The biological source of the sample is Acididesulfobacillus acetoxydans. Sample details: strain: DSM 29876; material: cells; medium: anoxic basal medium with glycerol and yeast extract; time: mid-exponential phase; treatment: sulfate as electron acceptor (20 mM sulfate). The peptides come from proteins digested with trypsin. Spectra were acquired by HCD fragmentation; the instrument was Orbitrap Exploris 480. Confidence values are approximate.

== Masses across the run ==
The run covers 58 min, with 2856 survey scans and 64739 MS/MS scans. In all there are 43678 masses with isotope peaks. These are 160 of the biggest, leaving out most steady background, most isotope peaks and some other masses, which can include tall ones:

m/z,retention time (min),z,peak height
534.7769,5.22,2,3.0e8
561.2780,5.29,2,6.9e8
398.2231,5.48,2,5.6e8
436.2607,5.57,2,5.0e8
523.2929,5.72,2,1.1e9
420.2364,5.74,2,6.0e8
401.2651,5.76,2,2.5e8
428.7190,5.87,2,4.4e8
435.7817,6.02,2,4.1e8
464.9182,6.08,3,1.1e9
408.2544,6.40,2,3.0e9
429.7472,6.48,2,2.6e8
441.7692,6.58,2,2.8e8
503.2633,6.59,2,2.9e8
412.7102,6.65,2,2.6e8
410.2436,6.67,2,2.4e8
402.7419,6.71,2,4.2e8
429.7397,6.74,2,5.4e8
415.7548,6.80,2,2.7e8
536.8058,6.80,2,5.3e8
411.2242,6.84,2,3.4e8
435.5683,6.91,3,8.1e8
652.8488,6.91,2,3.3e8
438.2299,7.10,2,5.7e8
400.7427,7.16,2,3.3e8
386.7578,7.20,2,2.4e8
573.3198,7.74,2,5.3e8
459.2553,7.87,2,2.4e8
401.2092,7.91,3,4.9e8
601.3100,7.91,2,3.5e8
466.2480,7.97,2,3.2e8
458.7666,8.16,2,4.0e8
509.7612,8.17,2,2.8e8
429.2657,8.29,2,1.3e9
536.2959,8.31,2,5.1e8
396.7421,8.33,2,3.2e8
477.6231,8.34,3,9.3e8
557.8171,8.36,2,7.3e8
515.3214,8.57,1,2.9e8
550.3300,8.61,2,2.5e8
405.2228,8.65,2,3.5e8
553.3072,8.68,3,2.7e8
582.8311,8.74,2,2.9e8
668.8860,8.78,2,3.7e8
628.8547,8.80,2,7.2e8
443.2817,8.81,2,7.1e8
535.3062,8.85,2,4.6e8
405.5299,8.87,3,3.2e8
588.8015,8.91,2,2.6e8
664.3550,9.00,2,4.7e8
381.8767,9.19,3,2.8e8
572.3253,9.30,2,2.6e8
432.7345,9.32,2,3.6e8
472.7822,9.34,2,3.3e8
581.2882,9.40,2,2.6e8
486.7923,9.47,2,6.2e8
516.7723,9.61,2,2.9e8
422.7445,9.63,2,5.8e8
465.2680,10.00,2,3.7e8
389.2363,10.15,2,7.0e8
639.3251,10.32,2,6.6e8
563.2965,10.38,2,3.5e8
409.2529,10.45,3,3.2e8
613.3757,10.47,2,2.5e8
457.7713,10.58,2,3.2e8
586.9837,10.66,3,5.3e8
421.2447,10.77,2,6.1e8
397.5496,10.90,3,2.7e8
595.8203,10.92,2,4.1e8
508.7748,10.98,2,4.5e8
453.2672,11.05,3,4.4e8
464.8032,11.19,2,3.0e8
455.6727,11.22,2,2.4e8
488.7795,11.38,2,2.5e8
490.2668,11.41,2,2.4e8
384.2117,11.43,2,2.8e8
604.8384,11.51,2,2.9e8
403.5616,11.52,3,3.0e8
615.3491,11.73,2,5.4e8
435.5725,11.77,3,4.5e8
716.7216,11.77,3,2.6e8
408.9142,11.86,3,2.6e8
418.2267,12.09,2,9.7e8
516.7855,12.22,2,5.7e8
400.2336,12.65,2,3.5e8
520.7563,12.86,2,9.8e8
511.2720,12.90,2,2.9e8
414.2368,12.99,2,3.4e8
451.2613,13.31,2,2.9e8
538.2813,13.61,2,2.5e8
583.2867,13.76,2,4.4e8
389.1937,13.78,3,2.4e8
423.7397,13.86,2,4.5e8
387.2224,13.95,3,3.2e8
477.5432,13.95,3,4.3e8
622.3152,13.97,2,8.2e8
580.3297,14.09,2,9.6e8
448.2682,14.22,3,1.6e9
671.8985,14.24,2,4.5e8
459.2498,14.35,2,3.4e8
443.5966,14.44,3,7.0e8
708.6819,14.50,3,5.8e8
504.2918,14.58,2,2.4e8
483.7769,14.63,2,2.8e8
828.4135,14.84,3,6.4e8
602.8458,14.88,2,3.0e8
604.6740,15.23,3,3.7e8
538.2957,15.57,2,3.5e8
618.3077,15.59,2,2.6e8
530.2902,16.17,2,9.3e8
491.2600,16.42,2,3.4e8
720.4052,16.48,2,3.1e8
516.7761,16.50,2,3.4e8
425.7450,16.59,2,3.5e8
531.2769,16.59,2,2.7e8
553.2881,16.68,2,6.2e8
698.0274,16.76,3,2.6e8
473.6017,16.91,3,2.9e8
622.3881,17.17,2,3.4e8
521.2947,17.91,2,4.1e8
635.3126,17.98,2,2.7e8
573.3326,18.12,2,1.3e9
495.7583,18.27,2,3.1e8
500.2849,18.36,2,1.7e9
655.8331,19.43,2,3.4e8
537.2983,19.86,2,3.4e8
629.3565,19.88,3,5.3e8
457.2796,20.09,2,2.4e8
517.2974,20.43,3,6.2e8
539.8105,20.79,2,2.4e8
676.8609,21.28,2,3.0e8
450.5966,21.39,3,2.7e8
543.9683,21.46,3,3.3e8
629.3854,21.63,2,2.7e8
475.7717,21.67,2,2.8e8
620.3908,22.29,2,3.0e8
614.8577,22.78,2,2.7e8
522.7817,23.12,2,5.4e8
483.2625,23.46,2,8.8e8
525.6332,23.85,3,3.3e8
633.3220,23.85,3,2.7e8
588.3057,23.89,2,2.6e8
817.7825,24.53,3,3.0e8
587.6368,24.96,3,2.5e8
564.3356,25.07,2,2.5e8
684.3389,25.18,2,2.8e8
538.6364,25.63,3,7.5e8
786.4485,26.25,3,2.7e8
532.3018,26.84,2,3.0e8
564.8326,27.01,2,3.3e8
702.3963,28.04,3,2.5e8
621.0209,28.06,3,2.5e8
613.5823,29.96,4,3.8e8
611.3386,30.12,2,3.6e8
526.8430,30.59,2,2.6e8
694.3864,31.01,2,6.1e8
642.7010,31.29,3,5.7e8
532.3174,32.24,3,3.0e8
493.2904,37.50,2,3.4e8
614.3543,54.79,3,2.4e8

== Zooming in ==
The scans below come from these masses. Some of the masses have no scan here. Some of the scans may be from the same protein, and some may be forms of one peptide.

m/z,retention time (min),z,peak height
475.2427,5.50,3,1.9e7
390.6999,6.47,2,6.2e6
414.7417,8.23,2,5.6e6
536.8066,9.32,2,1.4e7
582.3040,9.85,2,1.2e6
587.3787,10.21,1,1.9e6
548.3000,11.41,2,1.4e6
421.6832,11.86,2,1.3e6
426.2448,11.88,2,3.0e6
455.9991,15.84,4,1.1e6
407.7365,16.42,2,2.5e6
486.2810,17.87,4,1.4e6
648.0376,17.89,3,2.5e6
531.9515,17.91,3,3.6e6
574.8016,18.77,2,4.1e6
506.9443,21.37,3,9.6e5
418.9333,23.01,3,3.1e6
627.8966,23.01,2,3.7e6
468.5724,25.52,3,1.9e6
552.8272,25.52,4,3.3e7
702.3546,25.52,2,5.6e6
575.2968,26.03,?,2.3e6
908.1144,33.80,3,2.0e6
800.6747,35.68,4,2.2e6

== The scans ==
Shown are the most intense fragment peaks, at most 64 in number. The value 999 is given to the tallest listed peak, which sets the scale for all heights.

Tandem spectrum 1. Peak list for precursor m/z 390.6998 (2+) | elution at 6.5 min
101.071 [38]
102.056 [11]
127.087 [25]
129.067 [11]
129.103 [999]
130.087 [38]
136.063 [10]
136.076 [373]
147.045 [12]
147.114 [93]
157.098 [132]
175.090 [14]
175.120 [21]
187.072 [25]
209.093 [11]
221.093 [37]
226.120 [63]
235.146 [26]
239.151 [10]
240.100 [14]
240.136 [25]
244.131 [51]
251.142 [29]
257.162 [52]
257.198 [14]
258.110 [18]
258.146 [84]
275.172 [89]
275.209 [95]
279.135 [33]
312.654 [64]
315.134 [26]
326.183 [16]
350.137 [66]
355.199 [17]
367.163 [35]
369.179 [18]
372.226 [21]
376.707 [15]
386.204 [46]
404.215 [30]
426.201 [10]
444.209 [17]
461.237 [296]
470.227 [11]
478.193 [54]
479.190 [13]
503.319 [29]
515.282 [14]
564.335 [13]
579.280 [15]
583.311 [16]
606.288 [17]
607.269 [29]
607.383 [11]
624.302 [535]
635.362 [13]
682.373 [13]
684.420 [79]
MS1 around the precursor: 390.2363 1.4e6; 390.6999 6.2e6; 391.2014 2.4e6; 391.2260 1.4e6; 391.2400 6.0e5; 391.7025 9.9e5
Marked peaks:
* 101.071 = immonium Q
* 102.056 = immonium E
* 129.103 = a2
* 130.087 = y1-NH3
* 136.076 = immonium Y
* 147.114 = y1
* 157.098 = b2
* 187.072 = int(GE)
* 221.093 = int(YG)
* 240.100 = int(EQ-H2O)
* 257.162 = y2-H2O
* 258.110 = int(EQ)
* 258.146 = y2-NH3
* 275.172 = y2
* 312.654 = y5++
* 315.134 = int(GEQ)
* 350.137 = int(YGE)
* 386.204 = y3-H2O
* 404.215 = y3
* 444.209 = y4-NH3
* 461.237 = y4
* 478.193 = int(YGEQ)
* 606.288 = y5-H2O
* 607.269 = y5-NH3
* 624.302 = y5
Peptide matches:
- GVYGEQK [high]

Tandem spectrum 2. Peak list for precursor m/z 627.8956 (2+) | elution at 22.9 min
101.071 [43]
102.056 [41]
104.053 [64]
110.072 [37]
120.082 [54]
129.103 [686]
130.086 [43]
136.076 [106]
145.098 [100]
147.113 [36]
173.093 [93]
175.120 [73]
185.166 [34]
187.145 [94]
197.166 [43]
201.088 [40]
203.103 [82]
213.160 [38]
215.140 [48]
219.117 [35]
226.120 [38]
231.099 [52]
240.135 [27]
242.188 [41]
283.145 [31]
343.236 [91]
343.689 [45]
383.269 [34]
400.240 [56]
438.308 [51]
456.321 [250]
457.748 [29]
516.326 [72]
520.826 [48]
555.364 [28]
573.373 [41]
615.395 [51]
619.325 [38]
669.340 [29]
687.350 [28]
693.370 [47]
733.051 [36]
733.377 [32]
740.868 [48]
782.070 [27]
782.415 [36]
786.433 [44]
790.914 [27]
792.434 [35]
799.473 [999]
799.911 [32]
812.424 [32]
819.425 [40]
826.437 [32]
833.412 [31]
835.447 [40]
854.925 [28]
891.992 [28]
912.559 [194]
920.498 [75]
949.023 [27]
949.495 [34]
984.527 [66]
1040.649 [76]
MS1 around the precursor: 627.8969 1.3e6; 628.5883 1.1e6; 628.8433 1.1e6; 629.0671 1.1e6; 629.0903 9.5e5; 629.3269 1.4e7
Marked peaks:
* 102.056 = immonium E
* 145.098 = int(AT-CO)
* 173.093 = int(AT)
* 175.120 = y1
* 187.145 = a2
* 201.088 = int(EA)
* 215.140 = b2
* 242.188 = int(LK)
* 343.236 = b3
* 400.240 = y7++
* 438.308 = b4-H2O
* 456.321 = b4
* 520.826 = y9++
* 555.364 = y5-H2O
* 573.373 = y5
* 799.473 = y7
* 912.559 = y8
* 1040.649 = y9
Peptide matches:
- TLKIPEATIIR [high]

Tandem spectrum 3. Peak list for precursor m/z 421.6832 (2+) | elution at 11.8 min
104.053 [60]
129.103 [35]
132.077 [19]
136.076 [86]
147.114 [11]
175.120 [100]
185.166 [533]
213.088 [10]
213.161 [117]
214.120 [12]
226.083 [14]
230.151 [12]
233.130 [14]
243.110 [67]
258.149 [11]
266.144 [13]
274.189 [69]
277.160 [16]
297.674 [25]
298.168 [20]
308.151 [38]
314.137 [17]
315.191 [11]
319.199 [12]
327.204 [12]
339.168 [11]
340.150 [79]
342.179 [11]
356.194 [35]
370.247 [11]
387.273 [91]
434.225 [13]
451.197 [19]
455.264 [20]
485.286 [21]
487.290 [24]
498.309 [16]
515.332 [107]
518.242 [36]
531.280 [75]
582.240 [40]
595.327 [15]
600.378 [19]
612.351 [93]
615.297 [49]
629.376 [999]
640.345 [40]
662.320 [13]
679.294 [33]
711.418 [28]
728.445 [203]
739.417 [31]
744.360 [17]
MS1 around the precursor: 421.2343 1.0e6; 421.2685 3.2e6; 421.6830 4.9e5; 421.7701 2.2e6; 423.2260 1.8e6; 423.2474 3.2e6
Marked peaks: no assignments
Peptide matches: no peptide assigned
A peptide near this m/z would explain some peaks: LVNQIVR, charge 2, m/z 421.27; its peaks: y1 175.120, b2 213.161, y2 274.189, b3 327.204, y3 387.273, b4 455.264, y4 515.332, y5 629.376, y6 728.445

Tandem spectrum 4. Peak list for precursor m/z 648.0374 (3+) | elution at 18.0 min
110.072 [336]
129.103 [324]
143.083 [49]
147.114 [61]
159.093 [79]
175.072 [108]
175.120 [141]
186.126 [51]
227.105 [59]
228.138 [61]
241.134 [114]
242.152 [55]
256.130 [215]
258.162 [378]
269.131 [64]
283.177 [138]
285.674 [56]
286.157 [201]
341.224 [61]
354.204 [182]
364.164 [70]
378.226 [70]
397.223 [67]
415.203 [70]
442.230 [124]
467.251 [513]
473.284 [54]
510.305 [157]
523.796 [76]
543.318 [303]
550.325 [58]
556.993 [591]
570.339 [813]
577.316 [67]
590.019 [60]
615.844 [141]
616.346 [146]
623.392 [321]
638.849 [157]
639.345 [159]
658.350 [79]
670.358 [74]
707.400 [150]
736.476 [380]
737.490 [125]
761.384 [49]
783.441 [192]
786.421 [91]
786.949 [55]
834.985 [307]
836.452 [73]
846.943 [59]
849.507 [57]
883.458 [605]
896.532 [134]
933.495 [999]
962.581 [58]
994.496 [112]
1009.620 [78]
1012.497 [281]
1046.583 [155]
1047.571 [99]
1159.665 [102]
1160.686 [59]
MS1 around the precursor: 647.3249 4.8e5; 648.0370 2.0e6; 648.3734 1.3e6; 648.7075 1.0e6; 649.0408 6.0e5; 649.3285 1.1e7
Marked peaks:
* 110.072 = immonium H
* 175.072 = b2
* 175.120 = y1
* 186.126 = int(GK)
* 227.105 = int(PE)
* 228.138 = int(NI)
* 242.152 = int(QI)
* 256.130 = b3-H2O
* 283.177 = int(PGK)
* 285.674 = y5++
* 341.224 = int(NII)
* 354.204 = y6++
* 364.164 = int(PEH)
* 397.223 = int(PGKN)
* 467.251 = y8++
* 473.284 = y4
* 510.305 = int(PGKNI)
* 523.796 = y9++
* 556.993 = y15+++
* 570.339 = y5
* 590.019 = y16+++
* 623.392 = int(PGKNII)
* 670.358 = b7
* 707.400 = y6
* 783.441 = b8
* 834.985 = y15++
* 836.452 = y7
* 896.532 = b9
* 933.495 = y8
* 1009.620 = b10
* 1046.583 = y9
* 1159.665 = y10
Peptide matches:
- SSVPGKNIIIPEHPGQIR [high]

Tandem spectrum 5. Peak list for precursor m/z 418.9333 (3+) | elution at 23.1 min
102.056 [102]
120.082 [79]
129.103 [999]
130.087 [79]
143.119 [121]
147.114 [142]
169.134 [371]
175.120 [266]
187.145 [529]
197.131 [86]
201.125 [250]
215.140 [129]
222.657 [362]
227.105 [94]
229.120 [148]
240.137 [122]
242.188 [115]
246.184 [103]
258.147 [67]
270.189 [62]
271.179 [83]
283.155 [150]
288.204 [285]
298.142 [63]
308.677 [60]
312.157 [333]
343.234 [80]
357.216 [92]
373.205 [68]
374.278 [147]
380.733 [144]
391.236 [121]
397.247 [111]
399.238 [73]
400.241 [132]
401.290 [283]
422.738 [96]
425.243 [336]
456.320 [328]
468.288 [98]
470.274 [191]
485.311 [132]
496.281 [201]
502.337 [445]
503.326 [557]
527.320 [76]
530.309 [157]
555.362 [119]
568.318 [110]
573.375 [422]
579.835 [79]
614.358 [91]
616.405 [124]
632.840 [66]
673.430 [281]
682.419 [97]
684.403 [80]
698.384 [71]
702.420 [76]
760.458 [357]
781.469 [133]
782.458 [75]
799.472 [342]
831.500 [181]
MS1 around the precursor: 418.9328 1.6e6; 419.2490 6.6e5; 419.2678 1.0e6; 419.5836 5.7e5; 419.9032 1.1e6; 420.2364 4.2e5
Same neutral mass as scan 2, at another charge and at about the same time. The peaks in common include scan 2's b2, b3, b4, y1, y5, y7 and y7++.
Marked peaks:
* 102.056 = immonium E
* 175.120 = y1
* 187.145 = a2
* 197.131 = b2-H2O
* 215.140 = b2
* 271.179 = y2-NH3
* 288.204 = y2
* 298.142 = int(PEA)
* 343.234 = b3
* 391.236 = y7-H2O++
* 400.241 = y7++
* 401.290 = y3
* 456.320 = b4
* 485.311 = y4-NH3
* 502.337 = y4
* 555.362 = y5-H2O
* 573.375 = y5
* 682.419 = b6
* 684.403 = y6-H2O
* 702.420 = y6
* 799.472 = y7
Peptide matches:
- TLKIPEATIIR [high]

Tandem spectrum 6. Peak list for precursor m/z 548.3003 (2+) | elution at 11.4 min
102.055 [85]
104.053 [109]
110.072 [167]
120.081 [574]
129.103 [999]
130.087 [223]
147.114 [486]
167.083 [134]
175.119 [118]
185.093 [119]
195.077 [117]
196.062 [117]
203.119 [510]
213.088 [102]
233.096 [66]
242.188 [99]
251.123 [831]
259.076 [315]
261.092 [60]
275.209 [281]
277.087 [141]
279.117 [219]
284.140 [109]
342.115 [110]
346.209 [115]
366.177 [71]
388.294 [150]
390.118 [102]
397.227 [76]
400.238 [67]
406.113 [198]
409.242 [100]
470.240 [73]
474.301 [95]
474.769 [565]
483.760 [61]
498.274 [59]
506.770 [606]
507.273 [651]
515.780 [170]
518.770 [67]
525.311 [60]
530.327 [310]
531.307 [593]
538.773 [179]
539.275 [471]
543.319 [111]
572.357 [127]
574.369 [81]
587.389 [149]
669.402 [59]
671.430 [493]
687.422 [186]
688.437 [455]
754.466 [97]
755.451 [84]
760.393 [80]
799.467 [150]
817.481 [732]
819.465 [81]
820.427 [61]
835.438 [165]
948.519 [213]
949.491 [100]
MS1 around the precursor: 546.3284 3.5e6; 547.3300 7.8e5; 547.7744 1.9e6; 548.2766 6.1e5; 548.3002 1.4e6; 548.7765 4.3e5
Marked peaks:
* 102.055 = immonium E
* 104.053 = immonium M
* 120.081 = immonium F
* 129.103 = y1-H2O
* 130.087 = y1-NH3
* 147.114 = y1
* 251.123 = a2
* 279.117 = b2
* 346.209 = y3
* 400.238 = y7-H2O++
* 409.242 = y7++
* 474.301 = y4
* 474.769 = y8++
* 587.389 = y5
* 688.437 = y6
* 799.467 = y7-H2O
* 817.481 = y7
* 948.519 = y8
* 949.491 = b8
Peptide matches:
- FMETLKAQK [high]

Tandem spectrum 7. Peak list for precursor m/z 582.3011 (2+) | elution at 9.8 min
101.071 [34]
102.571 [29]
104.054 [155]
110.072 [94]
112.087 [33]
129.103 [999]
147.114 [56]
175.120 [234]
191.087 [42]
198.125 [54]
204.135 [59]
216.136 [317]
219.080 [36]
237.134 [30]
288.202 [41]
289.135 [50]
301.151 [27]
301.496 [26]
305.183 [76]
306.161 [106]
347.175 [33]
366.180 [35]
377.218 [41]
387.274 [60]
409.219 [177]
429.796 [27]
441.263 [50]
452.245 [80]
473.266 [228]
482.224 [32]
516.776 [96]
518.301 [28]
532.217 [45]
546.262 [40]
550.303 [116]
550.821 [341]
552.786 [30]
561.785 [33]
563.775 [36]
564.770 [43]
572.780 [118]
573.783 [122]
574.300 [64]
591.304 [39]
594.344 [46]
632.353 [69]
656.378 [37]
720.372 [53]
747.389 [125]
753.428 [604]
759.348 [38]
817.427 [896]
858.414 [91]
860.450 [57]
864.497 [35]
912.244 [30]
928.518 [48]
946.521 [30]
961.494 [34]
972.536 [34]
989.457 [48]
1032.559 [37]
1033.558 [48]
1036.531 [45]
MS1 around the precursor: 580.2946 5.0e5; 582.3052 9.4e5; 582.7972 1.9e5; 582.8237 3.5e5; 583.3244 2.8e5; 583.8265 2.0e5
Marked peaks:
* 104.054 = immonium M
* 112.087 = immonium R-NH3
* 175.120 = y1
* 191.087 = a2
* 219.080 = b2
* 288.202 = y2
* 347.175 = b3
* 377.218 = y7-CH4SO++
* 387.274 = y3
* 409.219 = y7++
* 441.263 = y8-CH4SO++
* 473.266 = y8++
* 516.776 = y9++
* 550.303 = precursor-CH4SO++
* 573.783 = precursor-NH3++
* 656.378 = y6-CH4SO
* 720.372 = y6
* 753.428 = y7-CH4SO
* 817.427 = y7
* 1032.559 = y9
* 1033.558 = y9 iso1
Peptide matches:
- MSKPAM[Oxidation]DVLR [high]

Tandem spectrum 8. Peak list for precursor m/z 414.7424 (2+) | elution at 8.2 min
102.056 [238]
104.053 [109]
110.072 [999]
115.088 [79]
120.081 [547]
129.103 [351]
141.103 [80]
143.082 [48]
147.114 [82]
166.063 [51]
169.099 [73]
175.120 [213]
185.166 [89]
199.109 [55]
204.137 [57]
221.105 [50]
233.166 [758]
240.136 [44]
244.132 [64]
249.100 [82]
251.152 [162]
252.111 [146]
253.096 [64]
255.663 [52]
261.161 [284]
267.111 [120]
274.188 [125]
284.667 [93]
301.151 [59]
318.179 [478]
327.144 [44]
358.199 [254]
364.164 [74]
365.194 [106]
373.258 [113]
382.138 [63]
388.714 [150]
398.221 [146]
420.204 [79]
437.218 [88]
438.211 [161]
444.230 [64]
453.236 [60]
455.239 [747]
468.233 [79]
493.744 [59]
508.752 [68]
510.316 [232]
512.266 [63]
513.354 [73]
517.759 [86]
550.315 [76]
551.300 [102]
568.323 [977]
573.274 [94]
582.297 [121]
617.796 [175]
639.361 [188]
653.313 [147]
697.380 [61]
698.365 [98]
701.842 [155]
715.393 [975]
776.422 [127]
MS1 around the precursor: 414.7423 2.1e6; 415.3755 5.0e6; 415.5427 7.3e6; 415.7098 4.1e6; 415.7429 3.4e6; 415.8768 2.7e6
Marked peaks:
* 110.072 = immonium H
* 120.081 = immonium F
* 129.103 = y1-H2O
* 147.114 = y1
* 204.137 = y2
* 233.166 = a2
* 251.152 = int(IH)
* 252.111 = int(HN)
* 261.161 = b2
* 284.667 = y5++
* 301.151 = y3-NH3
* 318.179 = y3
* 358.199 = y6++
* 365.194 = int(IHN)
* 398.221 = int(FIH)
* 438.211 = y4-NH3
* 455.239 = y4
* 512.266 = int(FIHN)
* 551.300 = y5-NH3
* 568.323 = y5
* 698.365 = y6-NH3
* 715.393 = y6
Peptide matches:
- IFIHNGK [high]

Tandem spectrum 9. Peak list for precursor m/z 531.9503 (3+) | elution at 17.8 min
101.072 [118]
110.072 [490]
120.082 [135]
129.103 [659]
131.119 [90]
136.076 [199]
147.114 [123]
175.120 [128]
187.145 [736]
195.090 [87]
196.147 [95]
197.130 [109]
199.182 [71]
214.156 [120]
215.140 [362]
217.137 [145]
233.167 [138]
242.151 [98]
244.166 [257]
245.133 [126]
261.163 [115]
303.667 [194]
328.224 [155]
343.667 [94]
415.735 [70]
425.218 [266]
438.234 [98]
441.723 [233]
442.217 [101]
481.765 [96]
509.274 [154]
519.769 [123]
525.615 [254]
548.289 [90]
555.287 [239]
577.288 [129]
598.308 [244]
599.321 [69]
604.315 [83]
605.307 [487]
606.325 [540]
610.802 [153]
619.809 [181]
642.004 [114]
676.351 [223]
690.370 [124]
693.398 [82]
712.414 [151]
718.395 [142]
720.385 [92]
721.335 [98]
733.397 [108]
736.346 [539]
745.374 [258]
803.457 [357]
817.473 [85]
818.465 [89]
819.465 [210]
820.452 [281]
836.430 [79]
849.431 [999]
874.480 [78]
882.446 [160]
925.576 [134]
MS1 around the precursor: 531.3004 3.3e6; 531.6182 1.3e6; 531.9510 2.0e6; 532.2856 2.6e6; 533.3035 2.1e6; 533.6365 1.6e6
Marked peaks:
* 120.082 = immonium F
* 129.103 = y1-H2O
* 147.114 = y1
* 233.167 = a2
* 261.163 = b2
* 303.667 = y6++
* 438.234 = y4
* 509.274 = y5
* 598.308 = b12-H2O++
* 606.325 = y6
* 874.480 = b8
Peptide matches:
- IFVKDEAANPAGSFK [fairly high]

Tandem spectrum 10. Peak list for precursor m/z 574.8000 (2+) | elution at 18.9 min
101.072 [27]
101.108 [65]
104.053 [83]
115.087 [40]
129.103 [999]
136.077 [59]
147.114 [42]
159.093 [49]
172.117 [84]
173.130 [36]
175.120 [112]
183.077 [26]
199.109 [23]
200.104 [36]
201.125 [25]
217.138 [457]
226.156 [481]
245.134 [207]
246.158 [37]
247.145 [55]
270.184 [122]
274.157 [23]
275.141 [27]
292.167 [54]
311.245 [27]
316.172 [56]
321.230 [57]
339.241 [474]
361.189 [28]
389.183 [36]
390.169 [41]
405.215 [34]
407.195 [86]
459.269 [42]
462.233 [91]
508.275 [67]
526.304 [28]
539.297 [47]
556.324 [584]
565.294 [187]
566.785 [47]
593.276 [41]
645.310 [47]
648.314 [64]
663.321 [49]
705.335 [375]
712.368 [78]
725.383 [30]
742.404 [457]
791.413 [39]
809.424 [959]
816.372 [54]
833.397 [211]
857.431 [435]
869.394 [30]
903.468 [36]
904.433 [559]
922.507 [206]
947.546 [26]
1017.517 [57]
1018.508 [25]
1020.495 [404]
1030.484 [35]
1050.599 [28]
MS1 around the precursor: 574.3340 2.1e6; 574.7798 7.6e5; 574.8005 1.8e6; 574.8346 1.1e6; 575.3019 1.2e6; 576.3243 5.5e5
Marked peaks:
* 101.108 = a1
* 136.077 = immonium Y
* 159.093 = immonium W
* 175.120 = y1
* 274.157 = b2-H2O
* 275.141 = b2-NH3
* 292.167 = b2
* 389.183 = b3-H2O
* 390.169 = b3-NH3
* 407.195 = b3
* 459.269 = y4
* 539.297 = y5-NH3
* 556.324 = y5
* 593.276 = b4
* 725.383 = y6-NH3
* 742.404 = y6
* 857.431 = y7
* 1020.495 = y8
Peptide matches:
- KYDWPGNIR [high]
Another precursor seems to contribute: PKIPFGPTYK, charge 2, m/z 574.33; its peaks: y1 147.114, b2 226.156, b3 339.241, y4 508.275, y6 712.368, y7 809.424, y8 922.507, y9 1050.599

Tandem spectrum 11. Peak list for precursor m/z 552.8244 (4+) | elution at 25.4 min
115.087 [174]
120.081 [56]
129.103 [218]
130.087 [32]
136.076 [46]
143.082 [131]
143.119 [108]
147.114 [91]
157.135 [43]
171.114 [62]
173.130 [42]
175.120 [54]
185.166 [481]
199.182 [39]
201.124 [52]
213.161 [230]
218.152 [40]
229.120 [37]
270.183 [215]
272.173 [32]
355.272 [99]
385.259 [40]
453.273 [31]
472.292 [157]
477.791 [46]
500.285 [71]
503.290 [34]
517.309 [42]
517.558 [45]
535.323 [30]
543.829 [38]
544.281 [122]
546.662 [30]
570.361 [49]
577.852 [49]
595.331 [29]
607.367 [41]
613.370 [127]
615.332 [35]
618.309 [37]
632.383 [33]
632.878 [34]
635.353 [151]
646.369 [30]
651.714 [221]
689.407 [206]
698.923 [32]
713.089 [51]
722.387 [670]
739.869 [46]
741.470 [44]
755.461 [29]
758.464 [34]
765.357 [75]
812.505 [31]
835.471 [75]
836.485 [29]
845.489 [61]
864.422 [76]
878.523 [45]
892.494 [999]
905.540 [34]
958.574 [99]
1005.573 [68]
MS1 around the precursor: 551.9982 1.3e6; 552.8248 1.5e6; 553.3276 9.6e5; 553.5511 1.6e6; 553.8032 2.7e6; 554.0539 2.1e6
Marked peaks:
* 115.087 = a2
* 143.082 = b2
* 175.120 = y1
* 272.173 = y2
* 385.259 = y3
* 477.791 = y9++
* 500.285 = y4
* 517.309 = y19++++
* 517.558 = y19++++ iso1
* 570.361 = y16+++
* 577.852 = y11++
* 613.370 = y5
* 646.369 = b19+++
* 651.714 = y18+++
* 689.407 = y19+++
* 698.923 = y13++
* 713.089 = y20+++
* 741.470 = y6
* 755.461 = y14++
* 812.505 = y7
Peptide matches:
- AALDEAKLNKSLAAAKLDIPR [high]

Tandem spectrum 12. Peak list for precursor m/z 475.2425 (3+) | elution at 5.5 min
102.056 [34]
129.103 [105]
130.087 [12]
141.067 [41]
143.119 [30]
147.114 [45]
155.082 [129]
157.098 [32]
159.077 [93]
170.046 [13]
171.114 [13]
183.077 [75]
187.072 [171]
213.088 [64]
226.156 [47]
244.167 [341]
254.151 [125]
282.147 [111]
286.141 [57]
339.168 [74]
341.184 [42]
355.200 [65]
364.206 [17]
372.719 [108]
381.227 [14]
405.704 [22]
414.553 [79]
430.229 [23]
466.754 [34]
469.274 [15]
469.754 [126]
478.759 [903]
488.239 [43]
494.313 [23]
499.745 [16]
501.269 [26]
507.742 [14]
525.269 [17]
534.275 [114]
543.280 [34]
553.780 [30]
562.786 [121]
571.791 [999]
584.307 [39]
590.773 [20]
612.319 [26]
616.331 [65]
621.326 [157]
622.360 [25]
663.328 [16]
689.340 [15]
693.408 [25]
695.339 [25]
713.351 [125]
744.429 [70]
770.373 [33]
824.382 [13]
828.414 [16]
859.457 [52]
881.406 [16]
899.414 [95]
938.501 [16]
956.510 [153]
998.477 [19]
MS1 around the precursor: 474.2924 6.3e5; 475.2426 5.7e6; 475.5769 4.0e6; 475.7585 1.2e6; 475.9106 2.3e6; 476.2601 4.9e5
Marked peaks:
* 102.056 = immonium E
* 155.082 = a2
* 183.077 = b2
* 254.151 = a3
* 282.147 = b3
* 286.141 = int(GID)
* 339.168 = b4
* 414.553 = y10+++
* 534.275 = y8-H2O++
* 543.280 = y8++
* 562.786 = y9-H2O++
* 571.791 = y9++
* 612.319 = y10-H2O++
* 621.326 = y10++
Peptide matches:
- [Gln->pyro-Glu]-QAVGIDYSRFER [medium]

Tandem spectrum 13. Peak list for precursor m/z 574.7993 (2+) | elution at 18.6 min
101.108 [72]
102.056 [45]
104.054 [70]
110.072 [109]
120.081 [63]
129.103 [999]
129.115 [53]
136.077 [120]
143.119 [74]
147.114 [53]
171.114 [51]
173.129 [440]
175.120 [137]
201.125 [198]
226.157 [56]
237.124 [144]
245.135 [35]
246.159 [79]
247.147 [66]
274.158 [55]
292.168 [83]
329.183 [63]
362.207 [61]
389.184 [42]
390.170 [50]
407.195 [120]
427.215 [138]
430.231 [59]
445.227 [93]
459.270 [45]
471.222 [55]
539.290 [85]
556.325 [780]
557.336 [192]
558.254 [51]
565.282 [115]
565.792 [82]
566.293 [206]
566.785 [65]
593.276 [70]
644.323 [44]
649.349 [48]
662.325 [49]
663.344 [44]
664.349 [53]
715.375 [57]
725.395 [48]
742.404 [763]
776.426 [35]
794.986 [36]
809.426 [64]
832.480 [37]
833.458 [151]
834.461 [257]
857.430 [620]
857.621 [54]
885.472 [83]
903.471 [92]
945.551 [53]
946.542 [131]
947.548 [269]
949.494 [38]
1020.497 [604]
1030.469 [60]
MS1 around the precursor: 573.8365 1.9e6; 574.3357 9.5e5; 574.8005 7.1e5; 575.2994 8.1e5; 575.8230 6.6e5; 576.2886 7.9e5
The same precursor as scan 10 and at about the same time. Recurring here: scan 10's b3, b4, y1, y4, y5, y6, y7 and y8.
Marked peaks:
* 101.108 = a1
* 129.115 = immonium R
* 136.077 = immonium Y
* 175.120 = y1
* 274.158 = b2-H2O
* 292.168 = b2
* 389.184 = b3-H2O
* 390.170 = b3-NH3
* 407.195 = b3
* 459.270 = y4
* 556.325 = y5
* 565.282 = a4
* 565.792 = precursor-H2O++
* 593.276 = b4
* 742.404 = y6
* 857.430 = y7
* 1020.497 = y8
Peptide matches:
- KYDWPGNIR [high]

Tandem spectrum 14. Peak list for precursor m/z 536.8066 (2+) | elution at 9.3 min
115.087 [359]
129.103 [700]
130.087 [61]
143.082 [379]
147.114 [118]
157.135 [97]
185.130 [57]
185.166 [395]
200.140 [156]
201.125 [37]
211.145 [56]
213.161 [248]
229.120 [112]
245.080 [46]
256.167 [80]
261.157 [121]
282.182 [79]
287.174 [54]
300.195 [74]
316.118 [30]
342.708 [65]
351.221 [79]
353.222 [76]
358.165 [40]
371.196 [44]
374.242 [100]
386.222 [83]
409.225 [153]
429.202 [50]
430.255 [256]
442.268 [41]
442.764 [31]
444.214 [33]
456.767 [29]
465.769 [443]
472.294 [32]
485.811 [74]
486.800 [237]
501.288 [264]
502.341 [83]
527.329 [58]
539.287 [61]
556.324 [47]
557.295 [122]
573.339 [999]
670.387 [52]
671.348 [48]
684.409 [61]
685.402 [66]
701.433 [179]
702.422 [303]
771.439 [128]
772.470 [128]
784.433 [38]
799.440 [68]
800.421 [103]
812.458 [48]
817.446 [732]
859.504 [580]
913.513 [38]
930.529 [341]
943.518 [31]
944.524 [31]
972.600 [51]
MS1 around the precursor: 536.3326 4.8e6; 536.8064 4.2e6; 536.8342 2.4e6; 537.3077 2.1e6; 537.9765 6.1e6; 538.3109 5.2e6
Marked peaks:
* 115.087 = a2
* 129.103 = y1-H2O
* 130.087 = y1-NH3
* 143.082 = b2
* 147.114 = y1
* 157.135 = int(AL-CO)
* 185.130 = int(AL)
* 200.140 = int(AK)
* 201.125 = int(LD-CO)
* 229.120 = int(LD)
* 245.080 = int(DE)
* 256.167 = b3
* 261.157 = y2
* 316.118 = int(DEA)
* 342.708 = y6-H2O++
* 358.165 = int(LDE)
* 371.196 = b4
* 374.242 = y3
* 409.225 = y7++
* 429.202 = int(ALDE)
* 442.268 = int(EAKL)
* 444.214 = int(DEAK)
* 456.767 = y8-H2O++
* 465.769 = y8++
* 501.288 = y9++
* 502.341 = y4
* 684.409 = y6-H2O
* 702.422 = y6
* 799.440 = y7-H2O
* 800.421 = y7-NH3
* 812.458 = b8
* 817.446 = y7
* 913.513 = y8-NH3
* 930.529 = y8
Peptide matches:
- AALDEAKLNK [high]
Another precursor seems to contribute: VLSAKPLSRT, charge 2, m/z 536.33; its peaks: b2 213.161, b3 300.195, y5 573.339, y6 701.433, y7 772.470, y8 859.504

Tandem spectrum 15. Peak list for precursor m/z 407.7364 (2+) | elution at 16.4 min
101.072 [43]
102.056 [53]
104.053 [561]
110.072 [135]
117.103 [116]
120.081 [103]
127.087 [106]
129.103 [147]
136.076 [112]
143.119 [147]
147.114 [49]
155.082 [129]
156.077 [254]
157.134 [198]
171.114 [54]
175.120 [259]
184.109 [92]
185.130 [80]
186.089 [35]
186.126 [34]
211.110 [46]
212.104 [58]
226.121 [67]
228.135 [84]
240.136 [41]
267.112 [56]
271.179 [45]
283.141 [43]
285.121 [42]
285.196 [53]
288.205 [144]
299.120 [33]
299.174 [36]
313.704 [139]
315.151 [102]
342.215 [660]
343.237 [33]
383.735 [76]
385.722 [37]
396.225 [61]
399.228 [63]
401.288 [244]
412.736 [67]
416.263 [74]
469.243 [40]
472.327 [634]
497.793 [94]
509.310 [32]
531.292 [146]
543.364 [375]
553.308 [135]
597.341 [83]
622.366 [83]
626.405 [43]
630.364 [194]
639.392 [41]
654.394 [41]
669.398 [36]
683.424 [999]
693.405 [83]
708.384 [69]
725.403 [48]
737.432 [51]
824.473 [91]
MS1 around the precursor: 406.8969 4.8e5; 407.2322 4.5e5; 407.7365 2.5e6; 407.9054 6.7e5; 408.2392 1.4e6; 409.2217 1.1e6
Marked peaks:
* 104.053 = immonium M
* 127.087 = int(T[Dehydrated]A-CO)
* 155.082 = int(T[Dehydrated]A)
* 157.134 = int(AL-CO)
* 175.120 = y1
* 185.130 = int(AL)
* 212.104 = int(GT[Dehydrated]A)
* 226.121 = int(T[Dehydrated]AA)
* 271.179 = y2-NH3
* 283.141 = int(GT[Dehydrated]AA)
* 288.205 = y2
* 313.704 = y6++
* 342.215 = y7++
* 401.288 = y3
* 472.327 = y4
* 543.364 = y5
* 626.405 = y6
* 683.424 = y7
Peptide matches:
- MGT[Dehydrated]AALLR [fairly high]

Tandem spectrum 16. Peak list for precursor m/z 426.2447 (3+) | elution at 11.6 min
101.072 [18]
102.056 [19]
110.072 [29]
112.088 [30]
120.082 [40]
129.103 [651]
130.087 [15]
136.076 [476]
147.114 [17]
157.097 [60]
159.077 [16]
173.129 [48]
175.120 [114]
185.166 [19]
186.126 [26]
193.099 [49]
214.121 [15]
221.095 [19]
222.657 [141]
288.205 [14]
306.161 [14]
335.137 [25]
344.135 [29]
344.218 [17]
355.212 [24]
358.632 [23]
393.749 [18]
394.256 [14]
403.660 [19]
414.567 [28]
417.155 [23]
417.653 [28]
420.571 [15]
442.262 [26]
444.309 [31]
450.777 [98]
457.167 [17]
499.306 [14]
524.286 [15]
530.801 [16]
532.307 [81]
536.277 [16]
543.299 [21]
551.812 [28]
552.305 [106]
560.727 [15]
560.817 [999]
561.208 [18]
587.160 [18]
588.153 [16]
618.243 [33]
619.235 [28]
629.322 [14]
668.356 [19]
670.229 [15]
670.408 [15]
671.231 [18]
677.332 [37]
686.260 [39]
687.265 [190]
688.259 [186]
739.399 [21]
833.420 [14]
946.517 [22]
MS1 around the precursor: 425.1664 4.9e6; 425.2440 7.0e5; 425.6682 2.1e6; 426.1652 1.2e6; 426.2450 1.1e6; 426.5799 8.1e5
Marked peaks:
* 112.088 = immonium R-NH3
* 129.103 = a2
* 136.076 = immonium Y
* 157.097 = b2
* 175.120 = y1
* 186.126 = a3
* 193.099 = int(GY-CO)
* 214.121 = b3
* 221.095 = int(GY)
* 222.657 = y3++
* 335.137 = int(GYN)
* 344.218 = y5++
* 393.749 = y6++
* 420.571 = precursor-NH3+++
* 442.262 = y7-NH3++
* 444.309 = y3
* 450.777 = y7++
* 532.307 = y8++
* 543.299 = b10-NH3++
* 551.812 = b10++
* 552.305 = y9-NH3++
* 560.817 = y9++
* 670.408 = y5-NH3
* 833.420 = b8
* 946.517 = b9
Peptide matches:
- GVGYNVKDLRR [high]

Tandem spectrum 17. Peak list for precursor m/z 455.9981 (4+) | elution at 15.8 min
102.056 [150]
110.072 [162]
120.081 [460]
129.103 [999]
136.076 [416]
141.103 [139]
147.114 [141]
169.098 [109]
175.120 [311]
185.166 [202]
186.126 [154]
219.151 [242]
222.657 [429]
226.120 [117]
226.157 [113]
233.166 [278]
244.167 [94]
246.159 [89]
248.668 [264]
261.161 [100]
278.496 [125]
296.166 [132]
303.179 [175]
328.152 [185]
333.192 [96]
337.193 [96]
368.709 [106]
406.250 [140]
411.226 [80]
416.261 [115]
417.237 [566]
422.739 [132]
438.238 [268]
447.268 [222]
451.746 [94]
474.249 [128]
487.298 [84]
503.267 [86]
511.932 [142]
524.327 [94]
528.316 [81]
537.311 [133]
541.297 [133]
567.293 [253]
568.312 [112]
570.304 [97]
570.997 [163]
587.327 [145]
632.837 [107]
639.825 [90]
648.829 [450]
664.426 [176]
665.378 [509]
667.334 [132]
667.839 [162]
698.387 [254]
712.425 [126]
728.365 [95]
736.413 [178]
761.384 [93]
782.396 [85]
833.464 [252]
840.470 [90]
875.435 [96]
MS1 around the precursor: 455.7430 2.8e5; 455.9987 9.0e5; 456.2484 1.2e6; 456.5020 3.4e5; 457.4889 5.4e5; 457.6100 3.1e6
Compared with scan 9, this peptide measures about 227.13 Da heavier. The peaks in common include that scan's b2. Shifted by that mass, divided by the ion's charge: scan 9's y4 to 665.378 (y6 here), y5 to 736.413 (y7 here), y6 to 833.464 (y8 here), y6++ to 417.237 (y8++ here).
Marked peaks:
* 102.056 = immonium E
* 120.081 = immonium F
* 175.120 = y1
* 226.120 = int(PAG)
* 233.166 = a2
* 246.159 = y2
* 261.161 = b2
* 278.496 = y8+++
* 296.166 = y5-NH3++
* 333.192 = y6++
* 368.709 = y7++
* 417.237 = y8++
* 451.746 = precursor-NH3++++
* 665.378 = y6
* 667.334 = y13++
* 667.839 = y13++ iso1
* 736.413 = y7
* 833.464 = y8
Peptide matches:
- IFVKDEAANPAGSFKAR [high]

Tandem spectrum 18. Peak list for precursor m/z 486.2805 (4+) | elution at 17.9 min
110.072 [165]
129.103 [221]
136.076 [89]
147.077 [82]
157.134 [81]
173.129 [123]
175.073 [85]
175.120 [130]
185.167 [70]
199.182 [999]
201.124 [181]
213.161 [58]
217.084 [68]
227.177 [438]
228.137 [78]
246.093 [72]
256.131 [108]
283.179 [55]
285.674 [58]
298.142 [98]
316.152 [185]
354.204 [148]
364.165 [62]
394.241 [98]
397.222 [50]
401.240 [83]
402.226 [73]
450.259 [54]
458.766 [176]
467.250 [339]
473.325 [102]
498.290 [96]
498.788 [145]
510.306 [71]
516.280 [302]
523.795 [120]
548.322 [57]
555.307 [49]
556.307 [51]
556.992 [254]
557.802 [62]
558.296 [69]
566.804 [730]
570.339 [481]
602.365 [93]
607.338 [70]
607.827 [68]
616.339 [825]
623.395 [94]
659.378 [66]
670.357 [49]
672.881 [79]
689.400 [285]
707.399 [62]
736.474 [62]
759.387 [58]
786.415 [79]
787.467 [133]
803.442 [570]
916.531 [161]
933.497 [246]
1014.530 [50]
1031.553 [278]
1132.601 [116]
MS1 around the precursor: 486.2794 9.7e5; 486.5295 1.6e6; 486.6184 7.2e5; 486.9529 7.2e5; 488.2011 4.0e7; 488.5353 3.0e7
The same neutral mass as scan 4, at another charge and at about the same time. Recurring here: that scan's y5, y5++, y6, y6++, y8, y8++, y9++ and y15+++.
Marked peaks:
* 110.072 = immonium H
* 147.077 = a2
* 175.073 = b2
* 175.120 = y1
* 256.131 = b3-H2O
* 283.179 = int(PGK)
* 285.674 = y5++
* 354.204 = y6++
* 364.165 = int(PEH)
* 397.222 = int(PGKN)
* 467.250 = y8++
* 510.306 = int(PGKNI)
* 523.795 = y9++
* 556.307 = b6
* 556.992 = y15+++
* 570.339 = y5
* 623.395 = int(PGKNII)
* 670.357 = b7
* 707.399 = y6
* 933.497 = y8
Peptide matches:
- SSVPGKNIIIPEHPGQIR [high]

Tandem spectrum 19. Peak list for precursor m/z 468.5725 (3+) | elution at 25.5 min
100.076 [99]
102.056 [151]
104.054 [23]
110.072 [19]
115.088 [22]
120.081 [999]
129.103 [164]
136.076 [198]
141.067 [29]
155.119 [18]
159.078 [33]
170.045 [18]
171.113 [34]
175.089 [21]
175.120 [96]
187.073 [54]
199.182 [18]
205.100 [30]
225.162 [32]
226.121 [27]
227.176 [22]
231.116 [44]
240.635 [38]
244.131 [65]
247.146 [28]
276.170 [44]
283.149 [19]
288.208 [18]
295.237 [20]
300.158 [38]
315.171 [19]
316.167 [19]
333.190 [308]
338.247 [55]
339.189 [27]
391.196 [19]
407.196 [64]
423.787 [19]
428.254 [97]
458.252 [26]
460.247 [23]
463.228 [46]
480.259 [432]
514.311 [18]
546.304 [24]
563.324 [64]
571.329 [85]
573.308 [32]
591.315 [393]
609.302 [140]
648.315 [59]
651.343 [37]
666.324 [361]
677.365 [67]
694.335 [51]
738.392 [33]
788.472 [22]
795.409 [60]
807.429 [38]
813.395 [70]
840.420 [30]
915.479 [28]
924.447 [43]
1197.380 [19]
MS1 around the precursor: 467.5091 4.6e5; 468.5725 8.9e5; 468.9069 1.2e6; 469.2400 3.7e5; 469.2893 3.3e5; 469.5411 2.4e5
Marked peaks:
* 102.056 = immonium E
* 120.081 = immonium F
* 136.076 = immonium Y
* 141.067 = int(GT-H2O)
* 159.078 = int(GT)
* 175.120 = y1
* 187.073 = int(GE)
* 205.100 = int(FG)
* 226.121 = b2-H2O
* 240.635 = y4++
* 244.131 = b2
* 276.170 = y2
* 300.158 = int(DLA)
* 316.167 = y3-NH3
* 333.190 = y3
* 407.196 = y7++
* 428.254 = b4
* 463.228 = y4-NH3
* 480.259 = y4
* 563.324 = a5
* 573.308 = b5-H2O
* 591.315 = b5
* 609.302 = y5
* 648.315 = y6-H2O
* 666.324 = y6
* 738.392 = b6
* 795.409 = b7
* 813.395 = y7
* 924.447 = b8
Peptide matches:
- KDLAYFGEFGTR [high]

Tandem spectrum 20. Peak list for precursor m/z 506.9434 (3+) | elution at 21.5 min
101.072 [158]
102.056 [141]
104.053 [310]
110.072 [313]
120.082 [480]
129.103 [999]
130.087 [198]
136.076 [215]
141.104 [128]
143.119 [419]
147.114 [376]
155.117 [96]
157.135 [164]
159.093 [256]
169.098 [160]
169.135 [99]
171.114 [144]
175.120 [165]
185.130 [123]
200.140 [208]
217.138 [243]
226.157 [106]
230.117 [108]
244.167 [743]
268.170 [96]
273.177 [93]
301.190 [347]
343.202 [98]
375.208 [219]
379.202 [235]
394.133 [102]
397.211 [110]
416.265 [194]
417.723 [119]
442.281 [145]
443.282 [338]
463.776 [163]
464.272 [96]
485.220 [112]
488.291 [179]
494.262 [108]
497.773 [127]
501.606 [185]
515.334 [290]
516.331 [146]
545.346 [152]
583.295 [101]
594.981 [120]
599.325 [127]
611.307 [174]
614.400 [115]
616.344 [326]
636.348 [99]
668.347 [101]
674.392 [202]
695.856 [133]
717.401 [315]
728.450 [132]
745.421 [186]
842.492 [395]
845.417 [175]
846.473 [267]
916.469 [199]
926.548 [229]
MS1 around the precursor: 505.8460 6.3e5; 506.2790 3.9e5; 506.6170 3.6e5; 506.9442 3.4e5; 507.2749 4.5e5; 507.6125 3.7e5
Marked peaks:
* 102.056 = immonium E
* 129.103 = y1-H2O
* 130.087 = y1-NH3
* 136.076 = immonium Y
* 147.114 = y1
* 159.093 = immonium W
* 273.177 = y4++
* 379.202 = a3
* 463.776 = y8++
* 545.346 = y4
* 695.856 = y11++
* 926.548 = y8
Peptide matches:
- KYDWPGNIRELK [medium]
Another precursor seems to contribute: GLGGNVVAGLR, charge 2, m/z 506.80; its peaks: b2 171.114, y1 175.120, y4 416.265, y5 515.334, y6 614.400, y7 728.450, y9 842.492

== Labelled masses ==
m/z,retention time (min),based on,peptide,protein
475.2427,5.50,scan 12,[Gln->pyro-Glu]-QAVGIDYSRFER (uncertain),"Threonine synthase (A0A8S0XAP4), if the peptide is right"
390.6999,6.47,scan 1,GVYGEQK,Amidohydrolase (A0A8S0WMQ7)
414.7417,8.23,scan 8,IFIHNGK,Amidohydrolase (A0A8S0WMQ7)
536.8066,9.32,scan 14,AALDEAKLNK,RNA polymerase sigma factor 54 interaction domain protein (A0A8S0X6T4)
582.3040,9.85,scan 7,MSKPAM[Oxidation]DVLR,RNA polymerase sigma factor 54 interaction domain protein (A0A8S0X6T4)
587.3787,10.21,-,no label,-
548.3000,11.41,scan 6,FMETLKAQK,RNA polymerase sigma factor 54 interaction domain protein (A0A8S0X6T4)
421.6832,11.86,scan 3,no label,-
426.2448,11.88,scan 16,GVGYNVKDLRR,rex
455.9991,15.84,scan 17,IFVKDEAANPAGSFKAR,Threonine synthase (A0A8S0XAP4)
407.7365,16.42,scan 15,MGT[Dehydrated]AALLR,Amidohydrolase (A0A8S0WMQ7)
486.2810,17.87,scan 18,SSVPGKNIIIPEHPGQIR,Threonine synthase (A0A8S0XAP4)
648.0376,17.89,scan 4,SSVPGKNIIIPEHPGQIR,Threonine synthase (A0A8S0XAP4)
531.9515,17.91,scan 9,IFVKDEAANPAGSFK,Threonine synthase (A0A8S0XAP4)
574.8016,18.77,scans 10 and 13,KYDWPGNIR,RNA polymerase sigma factor 54 interaction domain protein (A0A8S0X6T4)
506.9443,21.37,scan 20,KYDWPGNIRELK (uncertain),"RNA polymerase sigma factor 54 interaction domain protein (A0A8S0X6T4), if the peptide is right"
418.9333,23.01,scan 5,TLKIPEATIIR,rex
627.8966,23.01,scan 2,TLKIPEATIIR,rex
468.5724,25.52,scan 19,KDLAYFGEFGTR,rex
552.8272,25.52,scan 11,AALDEAKLNKSLAAAKLDIPR,RNA polymerase sigma factor 54 interaction domain protein (A0A8S0X6T4)
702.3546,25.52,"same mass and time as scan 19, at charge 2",KDLAYFGEFGTR,rex
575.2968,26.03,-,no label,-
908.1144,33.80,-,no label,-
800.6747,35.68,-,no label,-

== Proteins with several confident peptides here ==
- Scans 1, 8 and 15: 3 peptides of Amidohydrolase (DEACI_0623, A0A8S0WMQ7). These scans cover residues 9-15, 163-169 and 176-183 of its 399 residues.
- Scans 2, 5, 16 and 19: 3 peptides of Redox-sensing transcriptional repressor Rex (rex, A0A8S0WKK6). These scans cover residues 32-42 and 79-101 of its 239 residues.
- Scans 4, 9, 17 and 18: 3 peptides of Threonine synthase (DEACI_0848, A0A8S0XAP4). These scans cover residues 88-104 and 398-415 of its 472 residues. Scan 12 may belong here too.
- Scans 6, 7, 10, 11, 13 and 14: 5 peptides of RNA polymerase sigma factor 54 interaction domain protein (DEACI_0791, A0A8S0X6T4). These scans cover residues 66-74, 353-371 and 428-448 of its 461 residues. Scan 20 may belong here too.